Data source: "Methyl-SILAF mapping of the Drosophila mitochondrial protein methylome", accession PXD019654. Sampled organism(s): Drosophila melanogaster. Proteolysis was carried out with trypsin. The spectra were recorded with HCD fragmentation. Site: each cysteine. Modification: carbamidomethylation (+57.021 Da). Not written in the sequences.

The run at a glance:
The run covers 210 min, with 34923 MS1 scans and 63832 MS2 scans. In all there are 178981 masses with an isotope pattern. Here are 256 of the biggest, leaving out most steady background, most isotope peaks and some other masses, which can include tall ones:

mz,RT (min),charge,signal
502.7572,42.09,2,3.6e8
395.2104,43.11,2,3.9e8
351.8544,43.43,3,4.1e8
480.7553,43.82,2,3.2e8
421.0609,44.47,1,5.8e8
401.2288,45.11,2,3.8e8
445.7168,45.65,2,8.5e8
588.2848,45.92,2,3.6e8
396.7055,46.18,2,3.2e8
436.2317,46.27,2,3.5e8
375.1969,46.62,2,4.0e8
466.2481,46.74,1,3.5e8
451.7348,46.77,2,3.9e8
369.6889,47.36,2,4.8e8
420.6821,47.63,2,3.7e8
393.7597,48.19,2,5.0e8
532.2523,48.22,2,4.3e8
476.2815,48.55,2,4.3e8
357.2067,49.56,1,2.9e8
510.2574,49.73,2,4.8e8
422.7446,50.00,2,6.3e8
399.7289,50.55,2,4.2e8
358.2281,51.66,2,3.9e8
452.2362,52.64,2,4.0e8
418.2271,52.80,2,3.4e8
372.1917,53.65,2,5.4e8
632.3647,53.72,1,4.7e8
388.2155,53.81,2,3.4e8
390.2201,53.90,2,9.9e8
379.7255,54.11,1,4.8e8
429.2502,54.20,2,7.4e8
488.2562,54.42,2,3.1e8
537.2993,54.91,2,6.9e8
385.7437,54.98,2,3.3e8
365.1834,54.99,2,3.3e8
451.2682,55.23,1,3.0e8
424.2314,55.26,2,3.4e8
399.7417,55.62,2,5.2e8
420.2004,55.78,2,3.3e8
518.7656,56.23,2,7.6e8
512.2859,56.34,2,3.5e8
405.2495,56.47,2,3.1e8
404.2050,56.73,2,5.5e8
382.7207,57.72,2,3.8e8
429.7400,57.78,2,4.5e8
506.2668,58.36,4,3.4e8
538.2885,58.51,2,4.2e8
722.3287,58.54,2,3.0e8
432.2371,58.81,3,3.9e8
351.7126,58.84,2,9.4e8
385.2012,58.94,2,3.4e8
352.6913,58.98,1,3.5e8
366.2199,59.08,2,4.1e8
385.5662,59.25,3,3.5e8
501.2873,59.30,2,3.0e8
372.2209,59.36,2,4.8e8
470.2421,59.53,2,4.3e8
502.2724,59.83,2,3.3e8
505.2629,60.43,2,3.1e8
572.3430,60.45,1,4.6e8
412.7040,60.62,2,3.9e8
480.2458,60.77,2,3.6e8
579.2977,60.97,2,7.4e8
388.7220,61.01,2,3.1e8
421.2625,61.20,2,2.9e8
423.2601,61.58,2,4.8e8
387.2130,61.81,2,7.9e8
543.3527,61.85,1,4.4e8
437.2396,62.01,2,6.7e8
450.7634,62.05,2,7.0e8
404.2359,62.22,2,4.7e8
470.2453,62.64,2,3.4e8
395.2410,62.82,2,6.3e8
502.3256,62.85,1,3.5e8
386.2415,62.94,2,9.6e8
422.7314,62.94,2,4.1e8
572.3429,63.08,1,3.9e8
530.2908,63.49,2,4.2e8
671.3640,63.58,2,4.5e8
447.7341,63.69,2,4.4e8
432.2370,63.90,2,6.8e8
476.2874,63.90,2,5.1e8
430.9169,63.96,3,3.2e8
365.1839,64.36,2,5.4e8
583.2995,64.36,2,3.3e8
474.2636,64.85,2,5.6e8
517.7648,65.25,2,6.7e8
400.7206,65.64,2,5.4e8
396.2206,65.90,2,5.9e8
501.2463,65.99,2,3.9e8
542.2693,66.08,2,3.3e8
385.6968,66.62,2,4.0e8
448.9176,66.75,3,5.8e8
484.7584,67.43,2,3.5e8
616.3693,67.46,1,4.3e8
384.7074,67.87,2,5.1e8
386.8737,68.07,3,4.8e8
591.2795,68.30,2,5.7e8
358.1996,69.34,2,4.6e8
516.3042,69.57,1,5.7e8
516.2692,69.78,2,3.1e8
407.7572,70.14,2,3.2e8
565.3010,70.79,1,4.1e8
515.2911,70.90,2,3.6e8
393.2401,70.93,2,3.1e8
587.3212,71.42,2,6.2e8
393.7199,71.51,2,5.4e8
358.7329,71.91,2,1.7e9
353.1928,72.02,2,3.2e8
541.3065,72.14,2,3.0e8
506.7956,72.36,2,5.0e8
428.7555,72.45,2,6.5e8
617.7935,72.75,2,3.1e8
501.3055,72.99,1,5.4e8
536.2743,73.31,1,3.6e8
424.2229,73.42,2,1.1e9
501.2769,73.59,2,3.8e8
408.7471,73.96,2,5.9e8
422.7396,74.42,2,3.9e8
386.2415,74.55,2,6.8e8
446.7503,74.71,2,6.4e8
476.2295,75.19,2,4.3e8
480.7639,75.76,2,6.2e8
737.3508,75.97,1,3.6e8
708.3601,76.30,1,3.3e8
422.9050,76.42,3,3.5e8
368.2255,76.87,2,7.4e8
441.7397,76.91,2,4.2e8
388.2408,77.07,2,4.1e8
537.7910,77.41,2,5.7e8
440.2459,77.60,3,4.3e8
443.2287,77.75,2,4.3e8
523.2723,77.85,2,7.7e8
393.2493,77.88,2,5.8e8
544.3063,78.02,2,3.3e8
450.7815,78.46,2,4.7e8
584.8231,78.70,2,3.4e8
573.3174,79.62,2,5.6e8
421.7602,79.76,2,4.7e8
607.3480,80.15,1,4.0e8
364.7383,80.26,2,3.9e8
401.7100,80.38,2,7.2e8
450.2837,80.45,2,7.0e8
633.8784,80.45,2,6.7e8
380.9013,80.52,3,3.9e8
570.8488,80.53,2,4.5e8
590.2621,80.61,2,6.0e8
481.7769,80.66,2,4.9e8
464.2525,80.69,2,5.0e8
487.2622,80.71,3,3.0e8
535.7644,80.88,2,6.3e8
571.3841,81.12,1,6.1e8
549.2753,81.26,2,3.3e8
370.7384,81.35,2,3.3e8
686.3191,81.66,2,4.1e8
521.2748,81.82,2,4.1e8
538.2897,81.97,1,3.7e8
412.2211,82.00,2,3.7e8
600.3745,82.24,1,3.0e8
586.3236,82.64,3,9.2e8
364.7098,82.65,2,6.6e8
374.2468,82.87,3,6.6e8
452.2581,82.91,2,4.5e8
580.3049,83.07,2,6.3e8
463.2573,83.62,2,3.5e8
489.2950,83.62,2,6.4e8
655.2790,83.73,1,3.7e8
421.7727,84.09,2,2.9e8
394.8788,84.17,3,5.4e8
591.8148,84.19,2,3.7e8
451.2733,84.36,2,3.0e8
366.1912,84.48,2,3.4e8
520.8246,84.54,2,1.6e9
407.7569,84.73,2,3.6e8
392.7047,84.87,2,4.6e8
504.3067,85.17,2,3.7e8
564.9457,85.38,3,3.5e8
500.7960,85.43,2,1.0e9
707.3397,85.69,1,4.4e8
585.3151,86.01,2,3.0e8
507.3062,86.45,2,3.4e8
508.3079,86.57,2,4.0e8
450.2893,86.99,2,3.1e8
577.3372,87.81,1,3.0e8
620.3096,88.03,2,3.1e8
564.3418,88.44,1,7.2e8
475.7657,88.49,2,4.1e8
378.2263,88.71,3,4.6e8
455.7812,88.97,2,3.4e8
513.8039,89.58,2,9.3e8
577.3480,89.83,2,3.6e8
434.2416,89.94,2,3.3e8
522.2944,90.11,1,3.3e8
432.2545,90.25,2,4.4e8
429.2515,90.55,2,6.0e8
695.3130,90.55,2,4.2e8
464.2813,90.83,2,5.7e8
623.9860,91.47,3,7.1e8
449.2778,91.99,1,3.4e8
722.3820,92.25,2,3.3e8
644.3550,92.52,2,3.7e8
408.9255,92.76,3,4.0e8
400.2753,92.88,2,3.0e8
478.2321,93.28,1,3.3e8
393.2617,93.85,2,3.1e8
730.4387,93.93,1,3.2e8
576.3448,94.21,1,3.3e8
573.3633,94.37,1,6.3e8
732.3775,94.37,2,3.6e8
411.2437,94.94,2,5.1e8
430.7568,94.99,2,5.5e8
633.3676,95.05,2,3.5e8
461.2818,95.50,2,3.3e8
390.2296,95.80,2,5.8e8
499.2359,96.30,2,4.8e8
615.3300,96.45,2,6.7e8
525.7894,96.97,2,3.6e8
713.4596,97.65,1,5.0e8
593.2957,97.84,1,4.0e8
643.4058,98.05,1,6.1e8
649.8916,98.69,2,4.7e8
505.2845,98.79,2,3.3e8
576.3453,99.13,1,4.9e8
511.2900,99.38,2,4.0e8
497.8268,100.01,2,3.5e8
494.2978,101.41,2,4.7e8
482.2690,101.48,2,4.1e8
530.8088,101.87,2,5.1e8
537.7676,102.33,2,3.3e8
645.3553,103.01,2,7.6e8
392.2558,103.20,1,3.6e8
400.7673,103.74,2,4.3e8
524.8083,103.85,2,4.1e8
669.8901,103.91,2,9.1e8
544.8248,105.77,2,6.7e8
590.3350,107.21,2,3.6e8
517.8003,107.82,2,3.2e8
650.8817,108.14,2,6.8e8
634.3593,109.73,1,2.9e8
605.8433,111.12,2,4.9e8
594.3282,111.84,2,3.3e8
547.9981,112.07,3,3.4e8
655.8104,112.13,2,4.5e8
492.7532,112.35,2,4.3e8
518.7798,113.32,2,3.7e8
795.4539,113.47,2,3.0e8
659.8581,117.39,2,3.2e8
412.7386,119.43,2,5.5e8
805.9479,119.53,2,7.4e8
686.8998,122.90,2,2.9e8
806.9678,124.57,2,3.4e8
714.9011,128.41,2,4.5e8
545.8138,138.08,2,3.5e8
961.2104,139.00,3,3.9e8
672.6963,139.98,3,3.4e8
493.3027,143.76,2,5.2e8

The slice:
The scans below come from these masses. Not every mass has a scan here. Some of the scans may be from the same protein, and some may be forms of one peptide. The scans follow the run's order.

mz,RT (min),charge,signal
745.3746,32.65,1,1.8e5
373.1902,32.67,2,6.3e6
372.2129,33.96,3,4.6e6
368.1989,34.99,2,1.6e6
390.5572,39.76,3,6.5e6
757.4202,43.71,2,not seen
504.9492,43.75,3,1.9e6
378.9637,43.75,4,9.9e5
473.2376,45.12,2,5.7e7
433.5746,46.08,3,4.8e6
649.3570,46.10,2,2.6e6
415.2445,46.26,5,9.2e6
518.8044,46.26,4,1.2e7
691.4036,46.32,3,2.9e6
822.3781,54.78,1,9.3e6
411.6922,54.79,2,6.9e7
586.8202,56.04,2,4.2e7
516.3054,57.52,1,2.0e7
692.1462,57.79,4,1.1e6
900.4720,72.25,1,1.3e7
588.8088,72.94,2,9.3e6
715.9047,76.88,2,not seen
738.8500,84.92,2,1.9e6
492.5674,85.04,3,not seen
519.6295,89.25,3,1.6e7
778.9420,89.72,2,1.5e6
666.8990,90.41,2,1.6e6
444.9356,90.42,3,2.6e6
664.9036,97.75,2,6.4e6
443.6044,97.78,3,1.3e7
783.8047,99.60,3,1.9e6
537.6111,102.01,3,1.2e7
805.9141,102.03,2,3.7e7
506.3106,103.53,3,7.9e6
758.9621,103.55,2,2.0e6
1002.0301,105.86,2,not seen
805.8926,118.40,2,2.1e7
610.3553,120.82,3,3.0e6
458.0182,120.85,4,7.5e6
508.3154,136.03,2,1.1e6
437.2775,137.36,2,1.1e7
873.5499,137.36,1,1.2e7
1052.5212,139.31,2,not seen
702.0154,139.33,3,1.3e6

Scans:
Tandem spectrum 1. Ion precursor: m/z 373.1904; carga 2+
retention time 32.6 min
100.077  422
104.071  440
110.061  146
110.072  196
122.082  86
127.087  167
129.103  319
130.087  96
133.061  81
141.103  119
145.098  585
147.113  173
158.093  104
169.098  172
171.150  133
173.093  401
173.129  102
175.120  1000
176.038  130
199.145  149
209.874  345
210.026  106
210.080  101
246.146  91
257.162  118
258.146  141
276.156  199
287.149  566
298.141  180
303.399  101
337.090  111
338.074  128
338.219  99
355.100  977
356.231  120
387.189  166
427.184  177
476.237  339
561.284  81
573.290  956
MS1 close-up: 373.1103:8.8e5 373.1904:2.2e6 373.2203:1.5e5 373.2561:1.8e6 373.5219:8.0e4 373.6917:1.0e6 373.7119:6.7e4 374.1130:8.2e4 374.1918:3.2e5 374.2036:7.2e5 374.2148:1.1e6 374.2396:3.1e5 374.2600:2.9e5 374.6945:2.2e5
Matched peaks: y1 (147.113); y2 (276.156); y4 (476.237); y5 (573.290); y5^2 (287.149); b2 (173.093); y1-H2O (129.103); y1-NH3 (130.087); y2-H2O (258.146); y3-H2O (387.189); a2 (145.098); internal PAE (298.141); internal PAEE (427.184)
Proposed peptide: ATPAEEK
Conf.: confident
Runners-up: -

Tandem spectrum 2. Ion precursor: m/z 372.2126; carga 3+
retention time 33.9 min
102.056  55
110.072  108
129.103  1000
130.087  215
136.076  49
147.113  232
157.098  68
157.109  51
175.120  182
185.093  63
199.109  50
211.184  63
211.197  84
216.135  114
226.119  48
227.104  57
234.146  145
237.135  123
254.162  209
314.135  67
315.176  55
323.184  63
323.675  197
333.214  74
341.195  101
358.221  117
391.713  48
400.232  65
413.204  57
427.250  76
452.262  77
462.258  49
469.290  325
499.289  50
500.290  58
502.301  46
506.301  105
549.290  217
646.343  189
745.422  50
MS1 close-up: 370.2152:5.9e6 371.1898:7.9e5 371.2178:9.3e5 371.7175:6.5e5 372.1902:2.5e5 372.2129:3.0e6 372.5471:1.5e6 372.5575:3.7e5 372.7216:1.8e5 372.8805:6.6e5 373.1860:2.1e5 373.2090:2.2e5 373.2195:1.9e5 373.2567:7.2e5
Matched peaks: y1 (147.113); y2 (234.146); y3 (333.214); y4 (462.258); y5 (549.290); y6 (646.343); y6^2 (323.675); b2 (254.162); b3 (341.195); b4 (469.290); b7^2 (391.713); y1-H2O (129.103); y1-NH3 (130.087); y2-H2O (216.135); b2-NH3 (237.135); b3-H2O (323.184); b4-NH3 (452.262); internal PS-CO (157.098); internal PS (185.093); internal PSE (314.135); internal PSEV (413.204); imm(E) (102.056)
Proposed peptide: RPSKPSEVSK
Conf.: confident
Runners-up: -

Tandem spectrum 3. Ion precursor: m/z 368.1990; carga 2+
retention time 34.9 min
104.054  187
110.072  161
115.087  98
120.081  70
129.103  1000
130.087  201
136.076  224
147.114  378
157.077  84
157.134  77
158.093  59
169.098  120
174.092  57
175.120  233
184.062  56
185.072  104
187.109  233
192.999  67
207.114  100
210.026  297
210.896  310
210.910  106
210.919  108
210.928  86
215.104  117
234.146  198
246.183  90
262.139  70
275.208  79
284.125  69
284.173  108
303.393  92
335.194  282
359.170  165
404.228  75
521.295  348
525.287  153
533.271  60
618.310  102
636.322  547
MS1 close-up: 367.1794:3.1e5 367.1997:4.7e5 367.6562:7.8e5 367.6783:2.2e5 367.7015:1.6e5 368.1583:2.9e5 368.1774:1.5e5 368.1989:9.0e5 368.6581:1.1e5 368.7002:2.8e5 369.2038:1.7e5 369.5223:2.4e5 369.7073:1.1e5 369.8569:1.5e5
Matched peaks: y1 (147.114); y2 (234.146); y3 (335.194); y5 (521.295); y6 (636.322); b2 (215.104); y1-H2O (129.103); y1-NH3 (130.087); y6-H2O (618.310); b3-H2O (284.125); a2 (187.109)
Proposed peptide: VDSVTSK
Conf.: confident
Runners-up: -

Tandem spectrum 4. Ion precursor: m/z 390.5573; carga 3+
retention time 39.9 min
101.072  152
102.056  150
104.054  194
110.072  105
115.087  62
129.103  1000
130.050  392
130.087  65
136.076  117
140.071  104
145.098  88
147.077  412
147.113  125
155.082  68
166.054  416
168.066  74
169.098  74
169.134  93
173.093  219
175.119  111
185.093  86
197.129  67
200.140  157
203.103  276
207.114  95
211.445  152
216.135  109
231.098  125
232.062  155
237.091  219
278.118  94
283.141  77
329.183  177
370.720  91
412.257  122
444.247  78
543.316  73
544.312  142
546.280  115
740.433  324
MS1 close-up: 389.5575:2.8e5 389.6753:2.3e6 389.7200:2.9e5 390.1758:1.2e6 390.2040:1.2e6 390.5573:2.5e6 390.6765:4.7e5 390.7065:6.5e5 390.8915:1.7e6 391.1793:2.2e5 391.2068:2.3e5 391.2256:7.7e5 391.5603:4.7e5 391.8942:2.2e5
Matched peaks: y4 (329.183); y6 (544.312); y8 (740.433); y8^2 (370.720); b2 (231.098); a2 (203.103); imm(E) (102.056)
Proposed peptide: TEAKPVSKPAAA
Conf.: leaning
Runners-up: -

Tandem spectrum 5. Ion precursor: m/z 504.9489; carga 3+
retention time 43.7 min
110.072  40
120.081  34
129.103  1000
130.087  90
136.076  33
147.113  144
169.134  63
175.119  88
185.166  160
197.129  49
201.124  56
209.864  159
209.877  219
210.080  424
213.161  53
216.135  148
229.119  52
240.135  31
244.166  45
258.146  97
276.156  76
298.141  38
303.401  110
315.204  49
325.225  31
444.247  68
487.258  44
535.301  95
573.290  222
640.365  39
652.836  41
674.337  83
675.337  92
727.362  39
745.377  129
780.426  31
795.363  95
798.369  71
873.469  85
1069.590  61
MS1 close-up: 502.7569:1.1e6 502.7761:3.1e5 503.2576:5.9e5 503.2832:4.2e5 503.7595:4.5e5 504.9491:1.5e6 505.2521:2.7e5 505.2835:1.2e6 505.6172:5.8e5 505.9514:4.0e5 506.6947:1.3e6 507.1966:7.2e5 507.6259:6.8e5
Compared with scan 1, the neutral mass is about 767.46 Da heavier. Shared peaks include scan 1's y1, y2 and y5.
Matched peaks: y1 (147.113); y2 (276.156); y5 (573.290); y6 (674.337); y7 (745.377); y8 (873.469); y10 (1069.590); y10^2 (535.301); b2 (216.135); b3 (315.204); b4 (444.247); b6 (640.365); y1-H2O (129.103); y1-NH3 (130.087); y2-H2O (258.146); y7-H2O (727.362); internal PAE (298.141); internal PVK (325.225)
Proposed peptide: SKVEPVKATPAEEK
Conf.: confident
Runners-up: -

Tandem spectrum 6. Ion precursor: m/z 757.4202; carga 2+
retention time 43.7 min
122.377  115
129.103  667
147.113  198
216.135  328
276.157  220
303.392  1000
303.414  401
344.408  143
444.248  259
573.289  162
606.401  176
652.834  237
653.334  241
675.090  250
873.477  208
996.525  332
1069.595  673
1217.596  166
Matched peaks: y1 (147.113); y2 (276.157); y5 (573.289); y8 (873.477); y10 (1069.595); b2 (216.135); b4 (444.248); y1-H2O (129.103)
Proposed peptide: SKVEPVKATPAEEK selected as M+1
Conf.: fairly confident
Runners-up: -

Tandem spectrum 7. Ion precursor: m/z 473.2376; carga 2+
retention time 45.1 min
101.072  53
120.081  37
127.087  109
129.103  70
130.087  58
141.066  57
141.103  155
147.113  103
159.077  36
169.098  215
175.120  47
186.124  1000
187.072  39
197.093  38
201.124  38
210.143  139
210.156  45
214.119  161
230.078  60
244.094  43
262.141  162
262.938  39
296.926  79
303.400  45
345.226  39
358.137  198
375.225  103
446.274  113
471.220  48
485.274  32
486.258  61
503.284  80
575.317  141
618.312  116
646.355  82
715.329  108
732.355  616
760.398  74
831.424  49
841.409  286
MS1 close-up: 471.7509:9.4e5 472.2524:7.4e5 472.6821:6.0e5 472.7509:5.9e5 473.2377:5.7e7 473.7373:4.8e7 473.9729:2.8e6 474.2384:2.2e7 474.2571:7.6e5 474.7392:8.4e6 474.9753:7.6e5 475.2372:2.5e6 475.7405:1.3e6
Matched peaks: y1 (147.113); y2 (262.141); y3 (375.225); y4 (503.284); y5 (618.312); y6 (732.355); y7 (831.424); b2 (214.119); y1-H2O (129.103); y1-NH3 (130.087); y4-H2O (485.274); y4-NH3 (486.258); y6-NH3 (715.329); b2-NH3 (197.093); a2 (186.124); internal ND (230.078); internal DQ (244.094); internal NDQ (358.137); internal NDQI (471.220); imm(Q) (101.072)
Proposed peptide: NVNDQIDK
Conf.: confident
Runners-up: -

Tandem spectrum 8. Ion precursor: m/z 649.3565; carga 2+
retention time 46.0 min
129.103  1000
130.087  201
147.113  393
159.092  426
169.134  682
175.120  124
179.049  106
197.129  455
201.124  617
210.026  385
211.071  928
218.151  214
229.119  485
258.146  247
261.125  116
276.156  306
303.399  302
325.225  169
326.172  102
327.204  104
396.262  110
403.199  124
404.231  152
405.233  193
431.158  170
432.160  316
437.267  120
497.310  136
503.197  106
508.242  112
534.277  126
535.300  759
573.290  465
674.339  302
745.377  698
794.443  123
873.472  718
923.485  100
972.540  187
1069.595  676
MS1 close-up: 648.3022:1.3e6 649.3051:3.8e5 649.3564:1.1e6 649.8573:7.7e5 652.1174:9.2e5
Relative to scan 5, the neutral mass is about 215.13 Da lighter. The peaks in common include scan 5's y1, y2, y5, y6, y7, y8, y10 and y10^2. Moved by the same mass: that scan's b4 to 229.119 (b2 here).
Matched peaks: y1 (147.113); y2 (276.156); y5 (573.290); y6 (674.339); y7 (745.377); y8 (873.472); y9 (972.540); y10 (1069.595); y10^2 (535.300); b2 (229.119); b3 (326.172); y1-H2O (129.103); y1-NH3 (130.087); y2-H2O (258.146); a2 (201.124); internal PV-CO (169.134); internal PV (197.129); internal PVK (325.225); internal PVKA (396.262); internal PVKAT (497.310)
Proposed peptide: VEPVKATPAEEK
Conf.: confident
Runners-up: -

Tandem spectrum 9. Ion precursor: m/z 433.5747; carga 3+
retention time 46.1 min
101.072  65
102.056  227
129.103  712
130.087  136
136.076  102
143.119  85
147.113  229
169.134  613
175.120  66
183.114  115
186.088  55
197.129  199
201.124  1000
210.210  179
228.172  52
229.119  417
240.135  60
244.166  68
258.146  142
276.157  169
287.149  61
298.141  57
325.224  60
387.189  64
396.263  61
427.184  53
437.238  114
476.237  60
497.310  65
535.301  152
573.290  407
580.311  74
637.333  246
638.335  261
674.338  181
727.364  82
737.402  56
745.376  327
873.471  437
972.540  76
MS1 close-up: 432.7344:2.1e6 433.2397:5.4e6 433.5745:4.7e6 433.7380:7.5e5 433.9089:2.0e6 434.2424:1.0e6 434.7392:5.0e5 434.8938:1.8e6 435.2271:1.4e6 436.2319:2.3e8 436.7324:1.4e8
Matched peaks: y1 (147.113); y2 (276.157); y4 (476.237); y5 (573.290); y5^2 (287.149); y6 (674.338); y7 (745.376); y8 (873.471); y8^2 (437.238); y9 (972.540); y10^2 (535.301); b2 (229.119); y1-H2O (129.103); y1-NH3 (130.087); y2-H2O (258.146); y3-H2O (387.189); y7-H2O (727.364); a2 (201.124); internal PV-CO (169.134); internal PV (197.129); internal VK (228.172); internal PAE (298.141); internal PVK (325.224); internal PVKA (396.263); internal PAEE (427.184); internal PVKAT (497.310); imm(E) (102.056)
Proposed peptide: VEPVKATPAEEK selected as M+1
Conf.: confident
Runners-up: -

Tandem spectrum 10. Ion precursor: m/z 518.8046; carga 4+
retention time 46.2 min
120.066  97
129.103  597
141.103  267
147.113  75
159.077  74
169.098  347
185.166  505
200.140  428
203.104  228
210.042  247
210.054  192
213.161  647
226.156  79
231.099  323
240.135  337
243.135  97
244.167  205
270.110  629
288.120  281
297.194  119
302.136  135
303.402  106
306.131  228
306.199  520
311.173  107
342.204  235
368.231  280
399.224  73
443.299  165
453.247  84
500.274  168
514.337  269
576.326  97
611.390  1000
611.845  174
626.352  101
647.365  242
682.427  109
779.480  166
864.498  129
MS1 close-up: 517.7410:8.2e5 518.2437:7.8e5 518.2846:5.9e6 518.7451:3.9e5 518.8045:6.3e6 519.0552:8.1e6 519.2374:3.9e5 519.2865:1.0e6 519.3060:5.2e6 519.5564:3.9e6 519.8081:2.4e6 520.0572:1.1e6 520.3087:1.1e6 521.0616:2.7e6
Matched peaks: y1 (147.113); y2 (244.167); y4 (443.299); y5 (514.337); y6 (611.390); y6^2 (306.199); y7 (682.427); y8 (779.480); b2 (231.099); b3 (302.136); b6 (626.352); b12^2 (576.326); b13^2 (611.845); b14^2 (647.365); y1-H2O (129.103); y2-H2O (226.156); a2 (203.104); internal PAA (240.135); internal AKP (297.194); internal PAAA (311.173); internal KPAA (368.231); internal PAAAAA (453.247)
Proposed peptide: TEAKPVSKPAAAAAPAPAAKPK
Conf.: confident
Runners-up: -

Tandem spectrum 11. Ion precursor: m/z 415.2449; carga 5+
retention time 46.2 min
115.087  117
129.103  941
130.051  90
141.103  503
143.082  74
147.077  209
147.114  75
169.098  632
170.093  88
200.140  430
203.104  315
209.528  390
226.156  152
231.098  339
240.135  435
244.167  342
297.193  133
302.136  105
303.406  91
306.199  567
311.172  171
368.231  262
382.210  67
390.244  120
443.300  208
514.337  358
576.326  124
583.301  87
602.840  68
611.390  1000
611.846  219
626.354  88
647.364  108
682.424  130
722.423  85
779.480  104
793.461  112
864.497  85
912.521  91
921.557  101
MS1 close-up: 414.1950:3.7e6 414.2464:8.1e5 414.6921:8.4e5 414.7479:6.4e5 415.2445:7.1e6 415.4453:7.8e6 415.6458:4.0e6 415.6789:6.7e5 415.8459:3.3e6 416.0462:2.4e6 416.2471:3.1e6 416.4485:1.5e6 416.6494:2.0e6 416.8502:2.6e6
Same neutral mass as scan 10, in a different charge state and at about the same time. Recurring here: that scan's y1, y2, y4, y5, y6, y6^2, y7 and y8.
Matched peaks: y1 (147.114); y2 (244.167); y4 (443.300); y5 (514.337); y6 (611.390); y6^2 (306.199); y7 (682.424); y8 (779.480); y8^2 (390.244); y10 (921.557); b2 (231.098); b3 (302.136); b6 (626.354); b12^2 (576.326); b13^2 (611.846); b14^2 (647.364); y1-H2O (129.103); y2-H2O (226.156); b13-H2O^2 (602.840); a2 (203.104); internal AA-CO (115.087); internal PA-CO (141.103); internal AA (143.082); internal PA (169.098); internal AK (200.140); internal PAA (240.135); internal AKP (297.193); internal PAAA (311.172); internal KPAA (368.231); internal PAAAA (382.210)
Proposed peptide: TEAKPVSKPAAAAAPAPAAKPK
Conf.: confident
Runners-up: -

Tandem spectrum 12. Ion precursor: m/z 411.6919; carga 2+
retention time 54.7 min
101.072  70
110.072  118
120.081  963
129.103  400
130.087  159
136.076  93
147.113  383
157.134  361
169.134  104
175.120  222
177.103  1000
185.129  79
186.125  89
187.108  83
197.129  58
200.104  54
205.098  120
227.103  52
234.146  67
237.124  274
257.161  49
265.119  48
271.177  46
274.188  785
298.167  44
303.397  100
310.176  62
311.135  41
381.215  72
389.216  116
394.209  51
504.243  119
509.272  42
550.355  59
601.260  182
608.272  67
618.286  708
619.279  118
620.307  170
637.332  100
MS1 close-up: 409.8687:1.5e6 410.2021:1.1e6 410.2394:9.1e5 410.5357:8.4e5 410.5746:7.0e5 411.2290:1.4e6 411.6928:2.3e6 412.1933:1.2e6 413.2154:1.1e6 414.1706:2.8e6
Matched peaks: y1 (175.120); y2 (274.188); y3 (389.216); y4 (504.243); y5 (618.286); b2 (205.098); y2-NH3 (257.161); y5-NH3 (601.260); a2 (177.103); imm(F) (120.081)
Proposed peptide: GFNDDVR
Conf.: confident
Runners-up: -

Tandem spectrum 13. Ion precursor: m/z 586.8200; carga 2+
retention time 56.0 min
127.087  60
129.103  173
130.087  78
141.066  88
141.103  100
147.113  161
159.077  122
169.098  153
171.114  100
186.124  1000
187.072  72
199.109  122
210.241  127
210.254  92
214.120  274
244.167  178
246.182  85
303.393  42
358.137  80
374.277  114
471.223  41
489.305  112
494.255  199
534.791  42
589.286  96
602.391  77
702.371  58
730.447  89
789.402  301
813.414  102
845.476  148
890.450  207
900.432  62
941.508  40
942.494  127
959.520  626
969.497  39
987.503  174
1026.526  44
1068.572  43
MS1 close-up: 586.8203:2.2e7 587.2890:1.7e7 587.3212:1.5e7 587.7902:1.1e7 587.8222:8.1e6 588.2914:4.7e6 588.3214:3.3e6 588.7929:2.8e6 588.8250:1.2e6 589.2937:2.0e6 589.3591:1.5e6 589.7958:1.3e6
Against scan 7, the neutral mass is about 227.16 Da heavier. The peaks in common include that scan's b2 and y1. Shifted by that mass: scan 7's y2 to 489.305 (y4 here), y3 to 602.391 (y5 here), y4 to 730.447 (y6 here), y5 to 845.476 (y7 here), y6 to 959.520 (y8 here).
Matched peaks: y1 (147.113); y2 (246.182); y3 (374.277); y4 (489.305); y5 (602.391); y6 (730.447); y7 (845.476); y8 (959.520); b2 (214.120); b9 (1026.526); y1-H2O (129.103); y1-NH3 (130.087); y8-H2O (941.508); y8-NH3 (942.494); a2 (186.124); internal NDQ (358.137); internal NDQI (471.223)
Proposed peptide: NVNDQIDKVK
Conf.: confident
Runners-up: -
Likely co-fragmented peptide: GEPTSLSEEPK, charge 2, m/z 587.29; its peaks: b2 (187.072); y2 (244.167); y5 (589.286); y6 (702.371); y7 (789.402); y8 (890.450); y9 (987.503)

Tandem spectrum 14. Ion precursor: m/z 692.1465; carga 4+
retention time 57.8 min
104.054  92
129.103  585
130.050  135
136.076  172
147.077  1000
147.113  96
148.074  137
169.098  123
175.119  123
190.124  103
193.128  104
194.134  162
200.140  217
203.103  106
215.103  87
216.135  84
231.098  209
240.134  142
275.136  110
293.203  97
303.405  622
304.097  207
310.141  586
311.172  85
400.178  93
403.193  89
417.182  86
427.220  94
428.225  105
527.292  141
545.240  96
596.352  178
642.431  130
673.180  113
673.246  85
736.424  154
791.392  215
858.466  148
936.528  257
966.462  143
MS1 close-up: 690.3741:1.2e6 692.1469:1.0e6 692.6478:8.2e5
Matched peaks: y1 (175.119); y5 (596.352); y8 (936.528); y14^2 (736.424); b2 (231.098); a2 (203.103)
Proposed peptide: TEAKPVSKPAAAAAPAPAAKPKDNPLPR selected as M+1
Conf.: fairly confident
Runners-up: -

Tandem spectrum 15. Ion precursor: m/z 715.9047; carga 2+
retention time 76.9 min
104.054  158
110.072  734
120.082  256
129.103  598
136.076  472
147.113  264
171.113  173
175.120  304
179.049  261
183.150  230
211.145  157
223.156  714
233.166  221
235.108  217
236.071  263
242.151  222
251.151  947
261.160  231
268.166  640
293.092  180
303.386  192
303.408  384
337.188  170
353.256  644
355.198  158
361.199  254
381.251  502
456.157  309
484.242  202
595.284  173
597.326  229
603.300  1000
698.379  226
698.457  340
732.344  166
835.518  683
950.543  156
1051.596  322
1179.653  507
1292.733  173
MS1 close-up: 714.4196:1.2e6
Matched peaks: y1 (175.120); y6 (698.457); y7 (835.518); y8 (950.543); y9 (1051.596); y10 (1179.653); y11 (1292.733); b2 (251.151); b5 (595.284); b6 (732.344); b3-H2O (361.199); a2 (223.156); imm(H) (110.072)
Proposed peptide: HLQTDHPLSIIR selected as M+1
Conf.: confident
Runners-up: -

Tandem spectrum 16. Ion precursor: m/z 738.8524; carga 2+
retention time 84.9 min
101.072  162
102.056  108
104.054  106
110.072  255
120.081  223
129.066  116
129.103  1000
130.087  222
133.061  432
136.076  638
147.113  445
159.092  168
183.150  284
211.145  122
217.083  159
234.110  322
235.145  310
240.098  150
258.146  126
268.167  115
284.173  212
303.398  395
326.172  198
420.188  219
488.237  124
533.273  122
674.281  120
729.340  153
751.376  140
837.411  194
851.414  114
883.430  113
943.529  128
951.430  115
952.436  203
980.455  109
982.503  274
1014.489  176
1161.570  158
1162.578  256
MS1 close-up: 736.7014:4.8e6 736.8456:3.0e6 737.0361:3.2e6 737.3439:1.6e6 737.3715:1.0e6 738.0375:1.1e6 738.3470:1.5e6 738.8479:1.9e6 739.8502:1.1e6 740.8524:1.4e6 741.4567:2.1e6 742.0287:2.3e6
Matched peaks: y1 (147.113); y8 (1014.489); b7 (851.414); y1-H2O (129.103); y1-NH3 (130.087); y2-H2O (258.146); y7-NH3 (883.430); precursor-H2O^2 (729.340); imm(E) (102.056); imm(F) (120.081); imm(Y) (136.076); imm(W) (159.092)
Proposed peptide: TSSWNFKDYAEK selected as M+1
Conf.: leaning
Runners-up: -

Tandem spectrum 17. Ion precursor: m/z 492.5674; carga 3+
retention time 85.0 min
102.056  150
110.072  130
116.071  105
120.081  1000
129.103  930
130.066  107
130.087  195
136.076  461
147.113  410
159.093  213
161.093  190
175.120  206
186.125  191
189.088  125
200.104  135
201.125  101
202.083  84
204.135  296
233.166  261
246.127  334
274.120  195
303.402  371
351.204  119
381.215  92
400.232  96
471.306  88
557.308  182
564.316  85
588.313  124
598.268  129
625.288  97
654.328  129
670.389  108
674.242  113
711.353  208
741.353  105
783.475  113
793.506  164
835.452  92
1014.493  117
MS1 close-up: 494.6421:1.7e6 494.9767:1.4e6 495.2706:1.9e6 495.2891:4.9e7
Matched peaks: y1 (147.113); y5 (625.288); y8 (1014.493); b2 (189.088); y1-H2O (129.103); y1-NH3 (130.087); y2-NH3^2 (130.066); a2 (161.093); imm(E) (102.056); imm(F) (120.081); imm(Y) (136.076); imm(W) (159.093)
Proposed peptide: TSSWNFKDYAEK
Conf.: fairly confident
Runners-up: -

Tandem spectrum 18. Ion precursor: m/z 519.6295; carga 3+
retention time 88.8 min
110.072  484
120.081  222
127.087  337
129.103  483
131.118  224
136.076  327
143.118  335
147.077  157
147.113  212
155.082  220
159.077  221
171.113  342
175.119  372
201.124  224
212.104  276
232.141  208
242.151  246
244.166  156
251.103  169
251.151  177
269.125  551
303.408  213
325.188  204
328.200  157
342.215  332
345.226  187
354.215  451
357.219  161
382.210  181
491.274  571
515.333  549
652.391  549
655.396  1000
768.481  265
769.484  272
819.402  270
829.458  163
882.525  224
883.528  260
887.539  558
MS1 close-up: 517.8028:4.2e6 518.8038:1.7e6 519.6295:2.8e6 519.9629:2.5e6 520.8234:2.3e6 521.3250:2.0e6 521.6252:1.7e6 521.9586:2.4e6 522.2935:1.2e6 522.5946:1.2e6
Matched peaks: y1 (147.113); y8 (887.539); b2 (171.113); y1-H2O (129.103); y4-NH3^2 (201.124); a2 (143.118); imm(F) (120.081)
Proposed peptide: VALQEEPPFKGITK
Conf.: tentative
Runners-up: -

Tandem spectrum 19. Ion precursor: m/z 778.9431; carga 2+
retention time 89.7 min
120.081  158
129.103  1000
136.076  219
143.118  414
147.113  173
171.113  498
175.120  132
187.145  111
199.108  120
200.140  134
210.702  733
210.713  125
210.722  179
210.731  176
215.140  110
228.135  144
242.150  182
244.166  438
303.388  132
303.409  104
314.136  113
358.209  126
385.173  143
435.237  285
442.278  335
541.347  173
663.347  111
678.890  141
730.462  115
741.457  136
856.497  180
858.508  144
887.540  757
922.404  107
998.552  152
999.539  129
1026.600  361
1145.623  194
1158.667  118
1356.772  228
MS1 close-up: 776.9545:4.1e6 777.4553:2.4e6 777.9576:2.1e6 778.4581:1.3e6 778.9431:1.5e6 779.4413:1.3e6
Matched peaks: y1 (147.113); y8 (887.540); y10 (1145.623); b2 (171.113); y1-H2O (129.103); y9-H2O (998.552); y9-NH3 (999.539); a2 (143.118); imm(F) (120.081)
Proposed peptide: VALQEEPPFKGITK
Conf.: fairly confident
Runners-up: -

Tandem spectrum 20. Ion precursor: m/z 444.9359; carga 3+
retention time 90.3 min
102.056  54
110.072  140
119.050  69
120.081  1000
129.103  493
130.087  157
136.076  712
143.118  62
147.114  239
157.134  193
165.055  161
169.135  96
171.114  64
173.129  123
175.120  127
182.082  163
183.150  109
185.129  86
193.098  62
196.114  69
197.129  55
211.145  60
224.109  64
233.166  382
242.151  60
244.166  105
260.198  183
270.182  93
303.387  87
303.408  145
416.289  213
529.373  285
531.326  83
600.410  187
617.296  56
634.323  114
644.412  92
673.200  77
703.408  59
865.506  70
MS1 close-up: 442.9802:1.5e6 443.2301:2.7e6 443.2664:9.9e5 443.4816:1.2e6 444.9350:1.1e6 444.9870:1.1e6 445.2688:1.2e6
Matched peaks: y1 (147.114); y2 (260.198); y4 (416.289); y5 (529.373); y6 (600.410); b5 (634.323); y1-H2O (129.103); y1-NH3 (130.087); b2-NH3 (211.145); b5-NH3 (617.296); internal AIG (242.151); internal IGV (270.182); imm(E) (102.056); imm(Y) (136.076)
Proposed peptide: VKEYNVAIGVLK
Conf.: confident
Runners-up: -

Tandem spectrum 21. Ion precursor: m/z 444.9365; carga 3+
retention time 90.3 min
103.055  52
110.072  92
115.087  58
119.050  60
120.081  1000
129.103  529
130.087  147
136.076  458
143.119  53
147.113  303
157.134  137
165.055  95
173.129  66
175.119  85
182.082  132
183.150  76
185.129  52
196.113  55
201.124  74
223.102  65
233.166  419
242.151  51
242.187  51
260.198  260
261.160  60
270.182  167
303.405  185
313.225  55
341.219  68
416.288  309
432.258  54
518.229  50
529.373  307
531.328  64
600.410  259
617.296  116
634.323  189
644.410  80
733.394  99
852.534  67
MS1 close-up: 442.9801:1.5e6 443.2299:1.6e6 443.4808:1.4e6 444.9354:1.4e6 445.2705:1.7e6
The same precursor as scan 20 and at about the same time. Recurring here: that scan's b5, y1, y2, y4, y5 and y6.
Matched peaks: y1 (147.113); y2 (260.198); y4 (416.288); y5 (529.373); y6 (600.410); b5 (634.323); b6 (733.394); y1-H2O (129.103); y1-NH3 (130.087); y2-H2O (242.187); b5-NH3 (617.296); internal AIG (242.151); internal IGV (270.182); internal VAIG (341.219); imm(Y) (136.076)
Proposed peptide: VKEYNVAIGVLK
Conf.: confident
Runners-up: -

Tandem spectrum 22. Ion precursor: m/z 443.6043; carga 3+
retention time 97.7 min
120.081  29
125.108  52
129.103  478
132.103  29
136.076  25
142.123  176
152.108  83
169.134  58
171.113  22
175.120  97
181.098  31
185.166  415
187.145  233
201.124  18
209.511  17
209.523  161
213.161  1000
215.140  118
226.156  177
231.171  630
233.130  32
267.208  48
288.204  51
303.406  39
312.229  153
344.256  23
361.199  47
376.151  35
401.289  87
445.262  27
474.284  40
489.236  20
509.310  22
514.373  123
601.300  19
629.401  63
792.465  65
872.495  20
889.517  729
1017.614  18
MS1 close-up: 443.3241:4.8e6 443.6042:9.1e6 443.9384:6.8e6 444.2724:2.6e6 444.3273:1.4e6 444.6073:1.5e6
Matched peaks: y1 (175.120); y2 (288.204); y3 (401.289); y4 (514.373); y5 (629.401); y6 (792.465); y7 (889.517); y7^2 (445.262); y8 (1017.614); y8^2 (509.310); b2 (215.140); y7-NH3 (872.495); a2 (187.145); internal PYD (376.151); internal PYDI (489.236); internal PKPYD (601.300); imm(Y) (136.076)
Proposed peptide: LTPKPYDIILR
Conf.: confident
Runners-up: -

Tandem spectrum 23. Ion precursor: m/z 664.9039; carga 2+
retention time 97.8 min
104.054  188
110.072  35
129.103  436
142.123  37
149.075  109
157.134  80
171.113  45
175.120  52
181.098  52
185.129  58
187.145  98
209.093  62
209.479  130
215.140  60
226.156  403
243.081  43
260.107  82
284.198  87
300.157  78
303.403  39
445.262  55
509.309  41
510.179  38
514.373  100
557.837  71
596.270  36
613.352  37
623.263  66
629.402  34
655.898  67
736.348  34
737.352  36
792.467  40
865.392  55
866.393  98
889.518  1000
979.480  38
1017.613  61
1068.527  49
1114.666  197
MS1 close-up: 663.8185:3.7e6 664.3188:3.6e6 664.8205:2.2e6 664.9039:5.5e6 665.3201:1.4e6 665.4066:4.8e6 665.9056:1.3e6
Same neutral mass as scan 22, at another charge and at about the same time. Recurring here: that scan's y1, y4, y5, y6, y7, y7^2, y8 and y8^2.
Matched peaks: y1 (175.120); y4 (514.373); y5 (629.402); y6 (792.467); y7 (889.518); y7^2 (445.262); y8 (1017.613); y8^2 (509.309); y9 (1114.666); y9^2 (557.837); b2 (215.140); a2 (187.145); a3 (284.198); precursor-H2O^2 (655.898); internal PK (226.156)
Proposed peptide: LTPKPYDIILR
Conf.: confident
Runners-up: -

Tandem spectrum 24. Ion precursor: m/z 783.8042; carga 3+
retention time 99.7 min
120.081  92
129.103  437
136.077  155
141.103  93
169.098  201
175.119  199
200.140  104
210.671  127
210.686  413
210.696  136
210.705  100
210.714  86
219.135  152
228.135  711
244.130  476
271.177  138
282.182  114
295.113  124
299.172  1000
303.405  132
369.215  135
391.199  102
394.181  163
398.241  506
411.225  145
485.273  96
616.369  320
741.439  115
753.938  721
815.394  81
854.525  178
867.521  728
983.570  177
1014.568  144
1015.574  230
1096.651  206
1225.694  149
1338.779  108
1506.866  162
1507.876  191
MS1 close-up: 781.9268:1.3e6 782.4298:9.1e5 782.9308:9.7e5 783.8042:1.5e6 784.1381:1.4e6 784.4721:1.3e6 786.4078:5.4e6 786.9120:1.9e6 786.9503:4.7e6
Matched peaks: no ion series assigned
Proposed peptide: no reliable match

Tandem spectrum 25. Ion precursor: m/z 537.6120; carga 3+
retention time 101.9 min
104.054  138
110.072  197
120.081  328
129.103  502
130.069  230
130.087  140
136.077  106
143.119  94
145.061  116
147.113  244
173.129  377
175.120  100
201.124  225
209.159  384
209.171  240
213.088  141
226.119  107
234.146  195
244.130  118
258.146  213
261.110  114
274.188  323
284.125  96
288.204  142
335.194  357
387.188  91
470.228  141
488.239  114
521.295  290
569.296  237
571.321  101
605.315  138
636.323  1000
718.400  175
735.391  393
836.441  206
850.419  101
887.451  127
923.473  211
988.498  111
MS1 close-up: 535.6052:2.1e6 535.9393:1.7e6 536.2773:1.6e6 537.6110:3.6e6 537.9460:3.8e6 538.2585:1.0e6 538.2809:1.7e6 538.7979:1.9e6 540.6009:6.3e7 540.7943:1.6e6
Relative to scan 3, the neutral mass is about 875.43 Da heavier. The peaks in common include that scan's y1, y2, y3, y5 and y6.
Matched peaks: y1 (147.113); y2 (234.146); y3 (335.194); y5 (521.295); y6 (636.323); y7 (735.391); y8 (836.441); y9 (923.473); b2 (145.061); b3 (258.146); b4 (387.188); b5 (488.239); y1-H2O (129.103); y1-NH3 (130.087); b5-H2O (470.228); b6-H2O (569.296); internal TV-CO (173.129); internal TV (201.124)
Proposed peptide: SGIETVTSTVDSVTSK
Conf.: confident
Runners-up: -

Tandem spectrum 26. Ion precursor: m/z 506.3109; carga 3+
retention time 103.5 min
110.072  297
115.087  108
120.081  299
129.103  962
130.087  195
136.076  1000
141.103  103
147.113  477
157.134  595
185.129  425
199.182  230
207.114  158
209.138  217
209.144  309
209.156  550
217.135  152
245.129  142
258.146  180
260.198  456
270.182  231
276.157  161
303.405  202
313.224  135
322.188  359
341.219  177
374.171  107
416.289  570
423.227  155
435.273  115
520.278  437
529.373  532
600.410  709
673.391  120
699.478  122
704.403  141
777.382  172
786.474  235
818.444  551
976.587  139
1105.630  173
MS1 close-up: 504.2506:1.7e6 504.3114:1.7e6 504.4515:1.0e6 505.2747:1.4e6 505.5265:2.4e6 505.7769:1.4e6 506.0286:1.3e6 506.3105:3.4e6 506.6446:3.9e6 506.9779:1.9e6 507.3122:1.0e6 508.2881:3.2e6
Compared with scan 21, this peptide measures about 184.12 Da heavier. The peaks in common include scan 21's y1, y2, y4, y5 and y6. Shifted by that mass: that scan's b5 to 818.444 (b7 here).
Matched peaks: y1 (147.113); y2 (260.198); y4 (416.289); y5 (529.373); y6 (600.410); y7 (699.478); y9 (976.587); y10 (1105.630); b2 (185.129); b6 (704.403); b7 (818.444); y1-H2O (129.103); y1-NH3 (130.087); a2 (157.134); internal KE (258.146); internal IGV (270.182); internal VAIG (341.219); internal VKEY (520.278); imm(Y) (136.076)
Proposed peptide: LAVKEYNVAIGVLK
Conf.: confident
Runners-up: -

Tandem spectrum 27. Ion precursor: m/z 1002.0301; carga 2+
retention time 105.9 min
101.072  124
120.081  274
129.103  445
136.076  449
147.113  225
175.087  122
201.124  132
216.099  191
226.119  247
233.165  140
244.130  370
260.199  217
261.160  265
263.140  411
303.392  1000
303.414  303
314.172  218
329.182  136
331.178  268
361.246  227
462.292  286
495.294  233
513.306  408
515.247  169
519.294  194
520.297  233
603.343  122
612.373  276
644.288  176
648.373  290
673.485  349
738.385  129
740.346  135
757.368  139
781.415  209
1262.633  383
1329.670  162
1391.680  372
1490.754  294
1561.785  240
Matched peaks: y1 (147.113); y2 (260.199); y3 (361.246); y4 (462.292); y5 (648.373); y11 (1262.633); y12 (1391.680); y13 (1490.754); y14 (1561.785); b3 (314.172); b5 (513.306); b6 (612.373); y1-H2O (129.103); b5-H2O (495.294)
Proposed peptide: VVDKAVENGENSLWTTLK
Conf.: confident
Runners-up: -

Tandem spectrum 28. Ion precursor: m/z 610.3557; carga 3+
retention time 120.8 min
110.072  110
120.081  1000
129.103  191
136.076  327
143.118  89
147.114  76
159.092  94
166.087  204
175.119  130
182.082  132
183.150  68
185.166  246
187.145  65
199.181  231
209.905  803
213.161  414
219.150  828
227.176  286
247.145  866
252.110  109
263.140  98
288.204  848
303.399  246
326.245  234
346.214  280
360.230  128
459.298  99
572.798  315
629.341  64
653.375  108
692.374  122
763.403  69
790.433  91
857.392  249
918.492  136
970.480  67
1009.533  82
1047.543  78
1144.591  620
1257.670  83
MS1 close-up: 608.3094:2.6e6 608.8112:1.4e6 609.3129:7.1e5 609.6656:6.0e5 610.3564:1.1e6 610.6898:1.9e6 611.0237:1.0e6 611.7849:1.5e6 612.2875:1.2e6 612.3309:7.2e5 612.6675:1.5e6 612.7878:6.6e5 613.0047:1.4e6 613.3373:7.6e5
Matched peaks: y1 (175.119); y2 (288.204); y5 (653.375); y6 (790.433); y8 (918.492); y9 (1047.543); y10 (1144.591); y10^2 (572.798); y11 (1257.670); y11^2 (629.341); b2 (247.145); b3 (346.214); b4 (459.298); a2 (219.150); internal VI-CO (185.166); internal II-CO (199.181); internal VI (213.161); internal II (227.176); internal VII (326.245); internal FVI (360.230); imm(H) (110.072); imm(F) (120.081)
Proposed peptide: VFVIILPEGAHHLDLR
Conf.: confident
Runners-up: -

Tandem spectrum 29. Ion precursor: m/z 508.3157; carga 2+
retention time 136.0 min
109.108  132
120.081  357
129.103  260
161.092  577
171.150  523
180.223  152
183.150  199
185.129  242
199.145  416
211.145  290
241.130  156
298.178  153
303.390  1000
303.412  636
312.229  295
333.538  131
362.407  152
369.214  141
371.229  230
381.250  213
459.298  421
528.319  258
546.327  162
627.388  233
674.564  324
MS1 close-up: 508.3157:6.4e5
Matched peaks: y2 (161.092); y4 (371.229); b2 (199.145); b3 (312.229); b4 (459.298); b6-H2O (627.388); a2 (171.150); internal SPL (298.178); internal SPLA (369.214); imm(F) (120.081)
Proposed peptide: VVLFVSPLAA
Conf.: confident
Runners-up: -

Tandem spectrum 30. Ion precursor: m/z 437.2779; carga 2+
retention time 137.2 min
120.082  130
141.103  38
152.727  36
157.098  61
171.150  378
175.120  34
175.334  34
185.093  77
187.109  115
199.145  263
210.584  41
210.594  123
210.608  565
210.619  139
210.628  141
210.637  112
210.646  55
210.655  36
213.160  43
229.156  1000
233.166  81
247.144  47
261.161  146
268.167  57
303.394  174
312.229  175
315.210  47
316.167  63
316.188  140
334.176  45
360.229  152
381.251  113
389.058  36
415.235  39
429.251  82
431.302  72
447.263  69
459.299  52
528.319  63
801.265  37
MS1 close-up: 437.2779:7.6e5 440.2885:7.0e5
Against scan 29, this peptide measures about 142.08 Da lighter. The peaks in common include that scan's b2, b3 and b4. Moved by the same mass: that scan's y4 to 229.156 (y2 here).
Matched peaks: y2 (229.156); y3 (316.188); b2 (199.145); b3 (312.229); b4 (459.299); a2 (171.150); a4 (431.302); internal SP-CO (157.098); internal SP (185.093); internal VS (187.109); internal VL (213.160); internal LF-CO (233.166); internal FV (247.144); internal LF (261.161); internal FVS-H2O (316.167); internal FVS (334.176); internal VLF (360.229); internal LFVS (447.263); imm(F) (120.082)
Proposed peptide: VVLFVSPL
Conf.: confident
Runners-up: -

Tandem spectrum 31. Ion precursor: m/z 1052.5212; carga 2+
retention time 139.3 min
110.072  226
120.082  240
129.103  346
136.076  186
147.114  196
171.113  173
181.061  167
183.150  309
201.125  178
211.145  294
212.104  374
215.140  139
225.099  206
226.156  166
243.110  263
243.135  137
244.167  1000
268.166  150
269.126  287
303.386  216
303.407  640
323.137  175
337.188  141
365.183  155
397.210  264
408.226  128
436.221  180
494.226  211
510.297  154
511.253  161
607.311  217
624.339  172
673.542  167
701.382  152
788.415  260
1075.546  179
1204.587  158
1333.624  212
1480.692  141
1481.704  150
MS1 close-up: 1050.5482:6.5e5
Matched peaks: y1 (147.114); y2 (244.167); y7 (701.382); y8 (788.415); y10 (1075.546); y11 (1204.587); y12 (1333.624); y13 (1480.692); b2 (212.104); b3 (269.126); b5 (511.253); b6 (624.339); y1-H2O (129.103); y2-H2O (226.156); b4-NH3 (365.183); b5-NH3 (494.226); b6-NH3 (607.311); internal GL (171.113); internal TL (215.140); internal LE (243.135); internal PGL (268.166); internal PGLE (397.210); internal PGLEL (510.297); imm(F) (120.082); y13 iso1 (1481.704)
Proposed peptide: NPGLELFEETWSGTLADPK
Conf.: confident
Runners-up: -

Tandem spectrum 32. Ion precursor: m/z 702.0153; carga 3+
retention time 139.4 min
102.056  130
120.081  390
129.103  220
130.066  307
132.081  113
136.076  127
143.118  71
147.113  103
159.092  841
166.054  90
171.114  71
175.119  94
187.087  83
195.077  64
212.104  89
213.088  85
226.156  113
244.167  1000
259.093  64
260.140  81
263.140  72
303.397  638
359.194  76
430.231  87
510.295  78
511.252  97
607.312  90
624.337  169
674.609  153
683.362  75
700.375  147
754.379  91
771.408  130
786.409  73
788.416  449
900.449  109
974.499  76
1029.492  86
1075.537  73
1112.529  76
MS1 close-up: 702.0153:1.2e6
The same neutral mass as scan 31, at another charge and at about the same time. Recurring here: scan 31's b2, b5, b6, y1, y2, y8 and y10.
Matched peaks: y1 (147.113); y2 (244.167); y3 (359.194); y4 (430.231); y8 (788.416); y9 (974.499); y10 (1075.537); b2 (212.104); b5 (511.252); b6 (624.337); b7 (771.408); b8 (900.449); b9 (1029.492); y1-H2O (129.103); y2-H2O (226.156); b2-NH3 (195.077); b6-NH3 (607.312); b7-NH3 (754.379); b10-H2O (1112.529); internal GL-CO (143.118); internal GL (171.114); internal DP (213.088); internal EE (259.093); internal PGLEL (510.295); imm(E) (102.056); imm(F) (120.081); imm(W) (159.092)
Proposed peptide: NPGLELFEETWSGTLADPK
Conf.: confident
Runners-up: -

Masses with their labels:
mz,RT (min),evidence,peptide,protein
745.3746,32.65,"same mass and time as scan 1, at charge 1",ATPAEEK,Mitofilin
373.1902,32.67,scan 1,ATPAEEK,Mitofilin
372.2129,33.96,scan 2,RPSKPSEVSK,Mitofilin
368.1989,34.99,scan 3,VDSVTSK,Mitofilin
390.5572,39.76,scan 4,TEAKPVSKPAAA (uncertain),"Mitofilin, if the peptide is right"
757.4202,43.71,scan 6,SKVEPVKATPAEEK selected as M+1,Mitofilin
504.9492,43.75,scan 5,SKVEPVKATPAEEK,Mitofilin
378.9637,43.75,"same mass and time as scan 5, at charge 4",SKVEPVKATPAEEK,Mitofilin
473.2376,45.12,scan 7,NVNDQIDK,Mitofilin
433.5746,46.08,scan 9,VEPVKATPAEEK selected as M+1,Mitofilin
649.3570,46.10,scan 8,VEPVKATPAEEK,Mitofilin
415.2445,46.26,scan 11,TEAKPVSKPAAAAAPAPAAKPK,Mitofilin
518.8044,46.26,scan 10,TEAKPVSKPAAAAAPAPAAKPK,Mitofilin
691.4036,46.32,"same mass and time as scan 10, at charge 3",TEAKPVSKPAAAAAPAPAAKPK,Mitofilin
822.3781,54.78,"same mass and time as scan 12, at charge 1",GFNDDVR,Mitofilin
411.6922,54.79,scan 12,GFNDDVR,Mitofilin
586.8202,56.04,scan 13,NVNDQIDKVK,Mitofilin
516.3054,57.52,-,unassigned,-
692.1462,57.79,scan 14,TEAKPVSKPAAAAAPAPAAKPKDNPLPR selected as M+1,Mitofilin
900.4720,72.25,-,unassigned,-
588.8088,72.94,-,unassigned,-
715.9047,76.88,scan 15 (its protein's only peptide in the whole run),HLQTDHPLSIIR selected as M+1,PheRS-m (rests on one peptide)
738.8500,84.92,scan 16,TSSWNFKDYAEK selected as M+1 (uncertain),"38C.55, if the peptide is right"
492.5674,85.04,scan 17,TSSWNFKDYAEK,38C.55
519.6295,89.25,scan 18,VALQEEPPFKGITK (uncertain),"Mitofilin, if the peptide is right"
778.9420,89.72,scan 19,VALQEEPPFKGITK,Mitofilin
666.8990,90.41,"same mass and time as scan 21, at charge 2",VKEYNVAIGVLK,Mitofilin
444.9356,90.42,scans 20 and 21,VKEYNVAIGVLK,Mitofilin
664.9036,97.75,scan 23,LTPKPYDIILR,38C.55
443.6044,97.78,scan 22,LTPKPYDIILR,38C.55
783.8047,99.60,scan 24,unassigned,-
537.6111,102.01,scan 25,SGIETVTSTVDSVTSK,Mitofilin
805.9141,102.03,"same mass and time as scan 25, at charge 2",SGIETVTSTVDSVTSK,Mitofilin
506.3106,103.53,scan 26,LAVKEYNVAIGVLK,Mitofilin
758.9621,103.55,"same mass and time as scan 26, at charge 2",LAVKEYNVAIGVLK,Mitofilin
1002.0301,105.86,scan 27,VVDKAVENGENSLWTTLK,Mitofilin
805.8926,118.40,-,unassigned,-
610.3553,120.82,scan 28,VFVIILPEGAHHLDLR,38C.55
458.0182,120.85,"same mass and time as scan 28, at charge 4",VFVIILPEGAHHLDLR,38C.55
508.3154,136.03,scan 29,VVLFVSPLAA,Mitofilin
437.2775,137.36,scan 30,VVLFVSPL,Mitofilin
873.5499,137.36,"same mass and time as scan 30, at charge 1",VVLFVSPL,Mitofilin
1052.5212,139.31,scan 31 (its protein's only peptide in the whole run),NPGLELFEETWSGTLADPK,PheRS-m (rests on one peptide)
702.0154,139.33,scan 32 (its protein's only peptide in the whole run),NPGLELFEETWSGTLADPK,PheRS-m (rests on one peptide)

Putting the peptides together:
- Scans 1, 2, 3, 5, 6, 7, 8, 9, 10, 11, 12, 13, 14, 19, 20, 21, 25, 26, 27, 29 and 30: 17 peptides of MICOS complex subunit Mic60 (Mitofilin, P91928). These scans cover residues 74-83, 114-153, 170-221, 236-256 and 258-275 of its 739 residues. Scans 4 and 18 may belong here too.
- Scans 15, 31 and 32: 2 peptides of Probable phenylalanine--tRNA ligase, mitochondrial (PheRS-m, O16129). These scans cover residues 64-75 and 194-212 of its 453 residues.
- Scans 17, 22, 23 and 28: 3 peptides of Lysosomal Pro-X carboxypeptidase (38C.55, Q9VIM0). These scans cover residues 369-380, 387-397 and 432-447 of its 475 residues. Scan 16 may belong here too.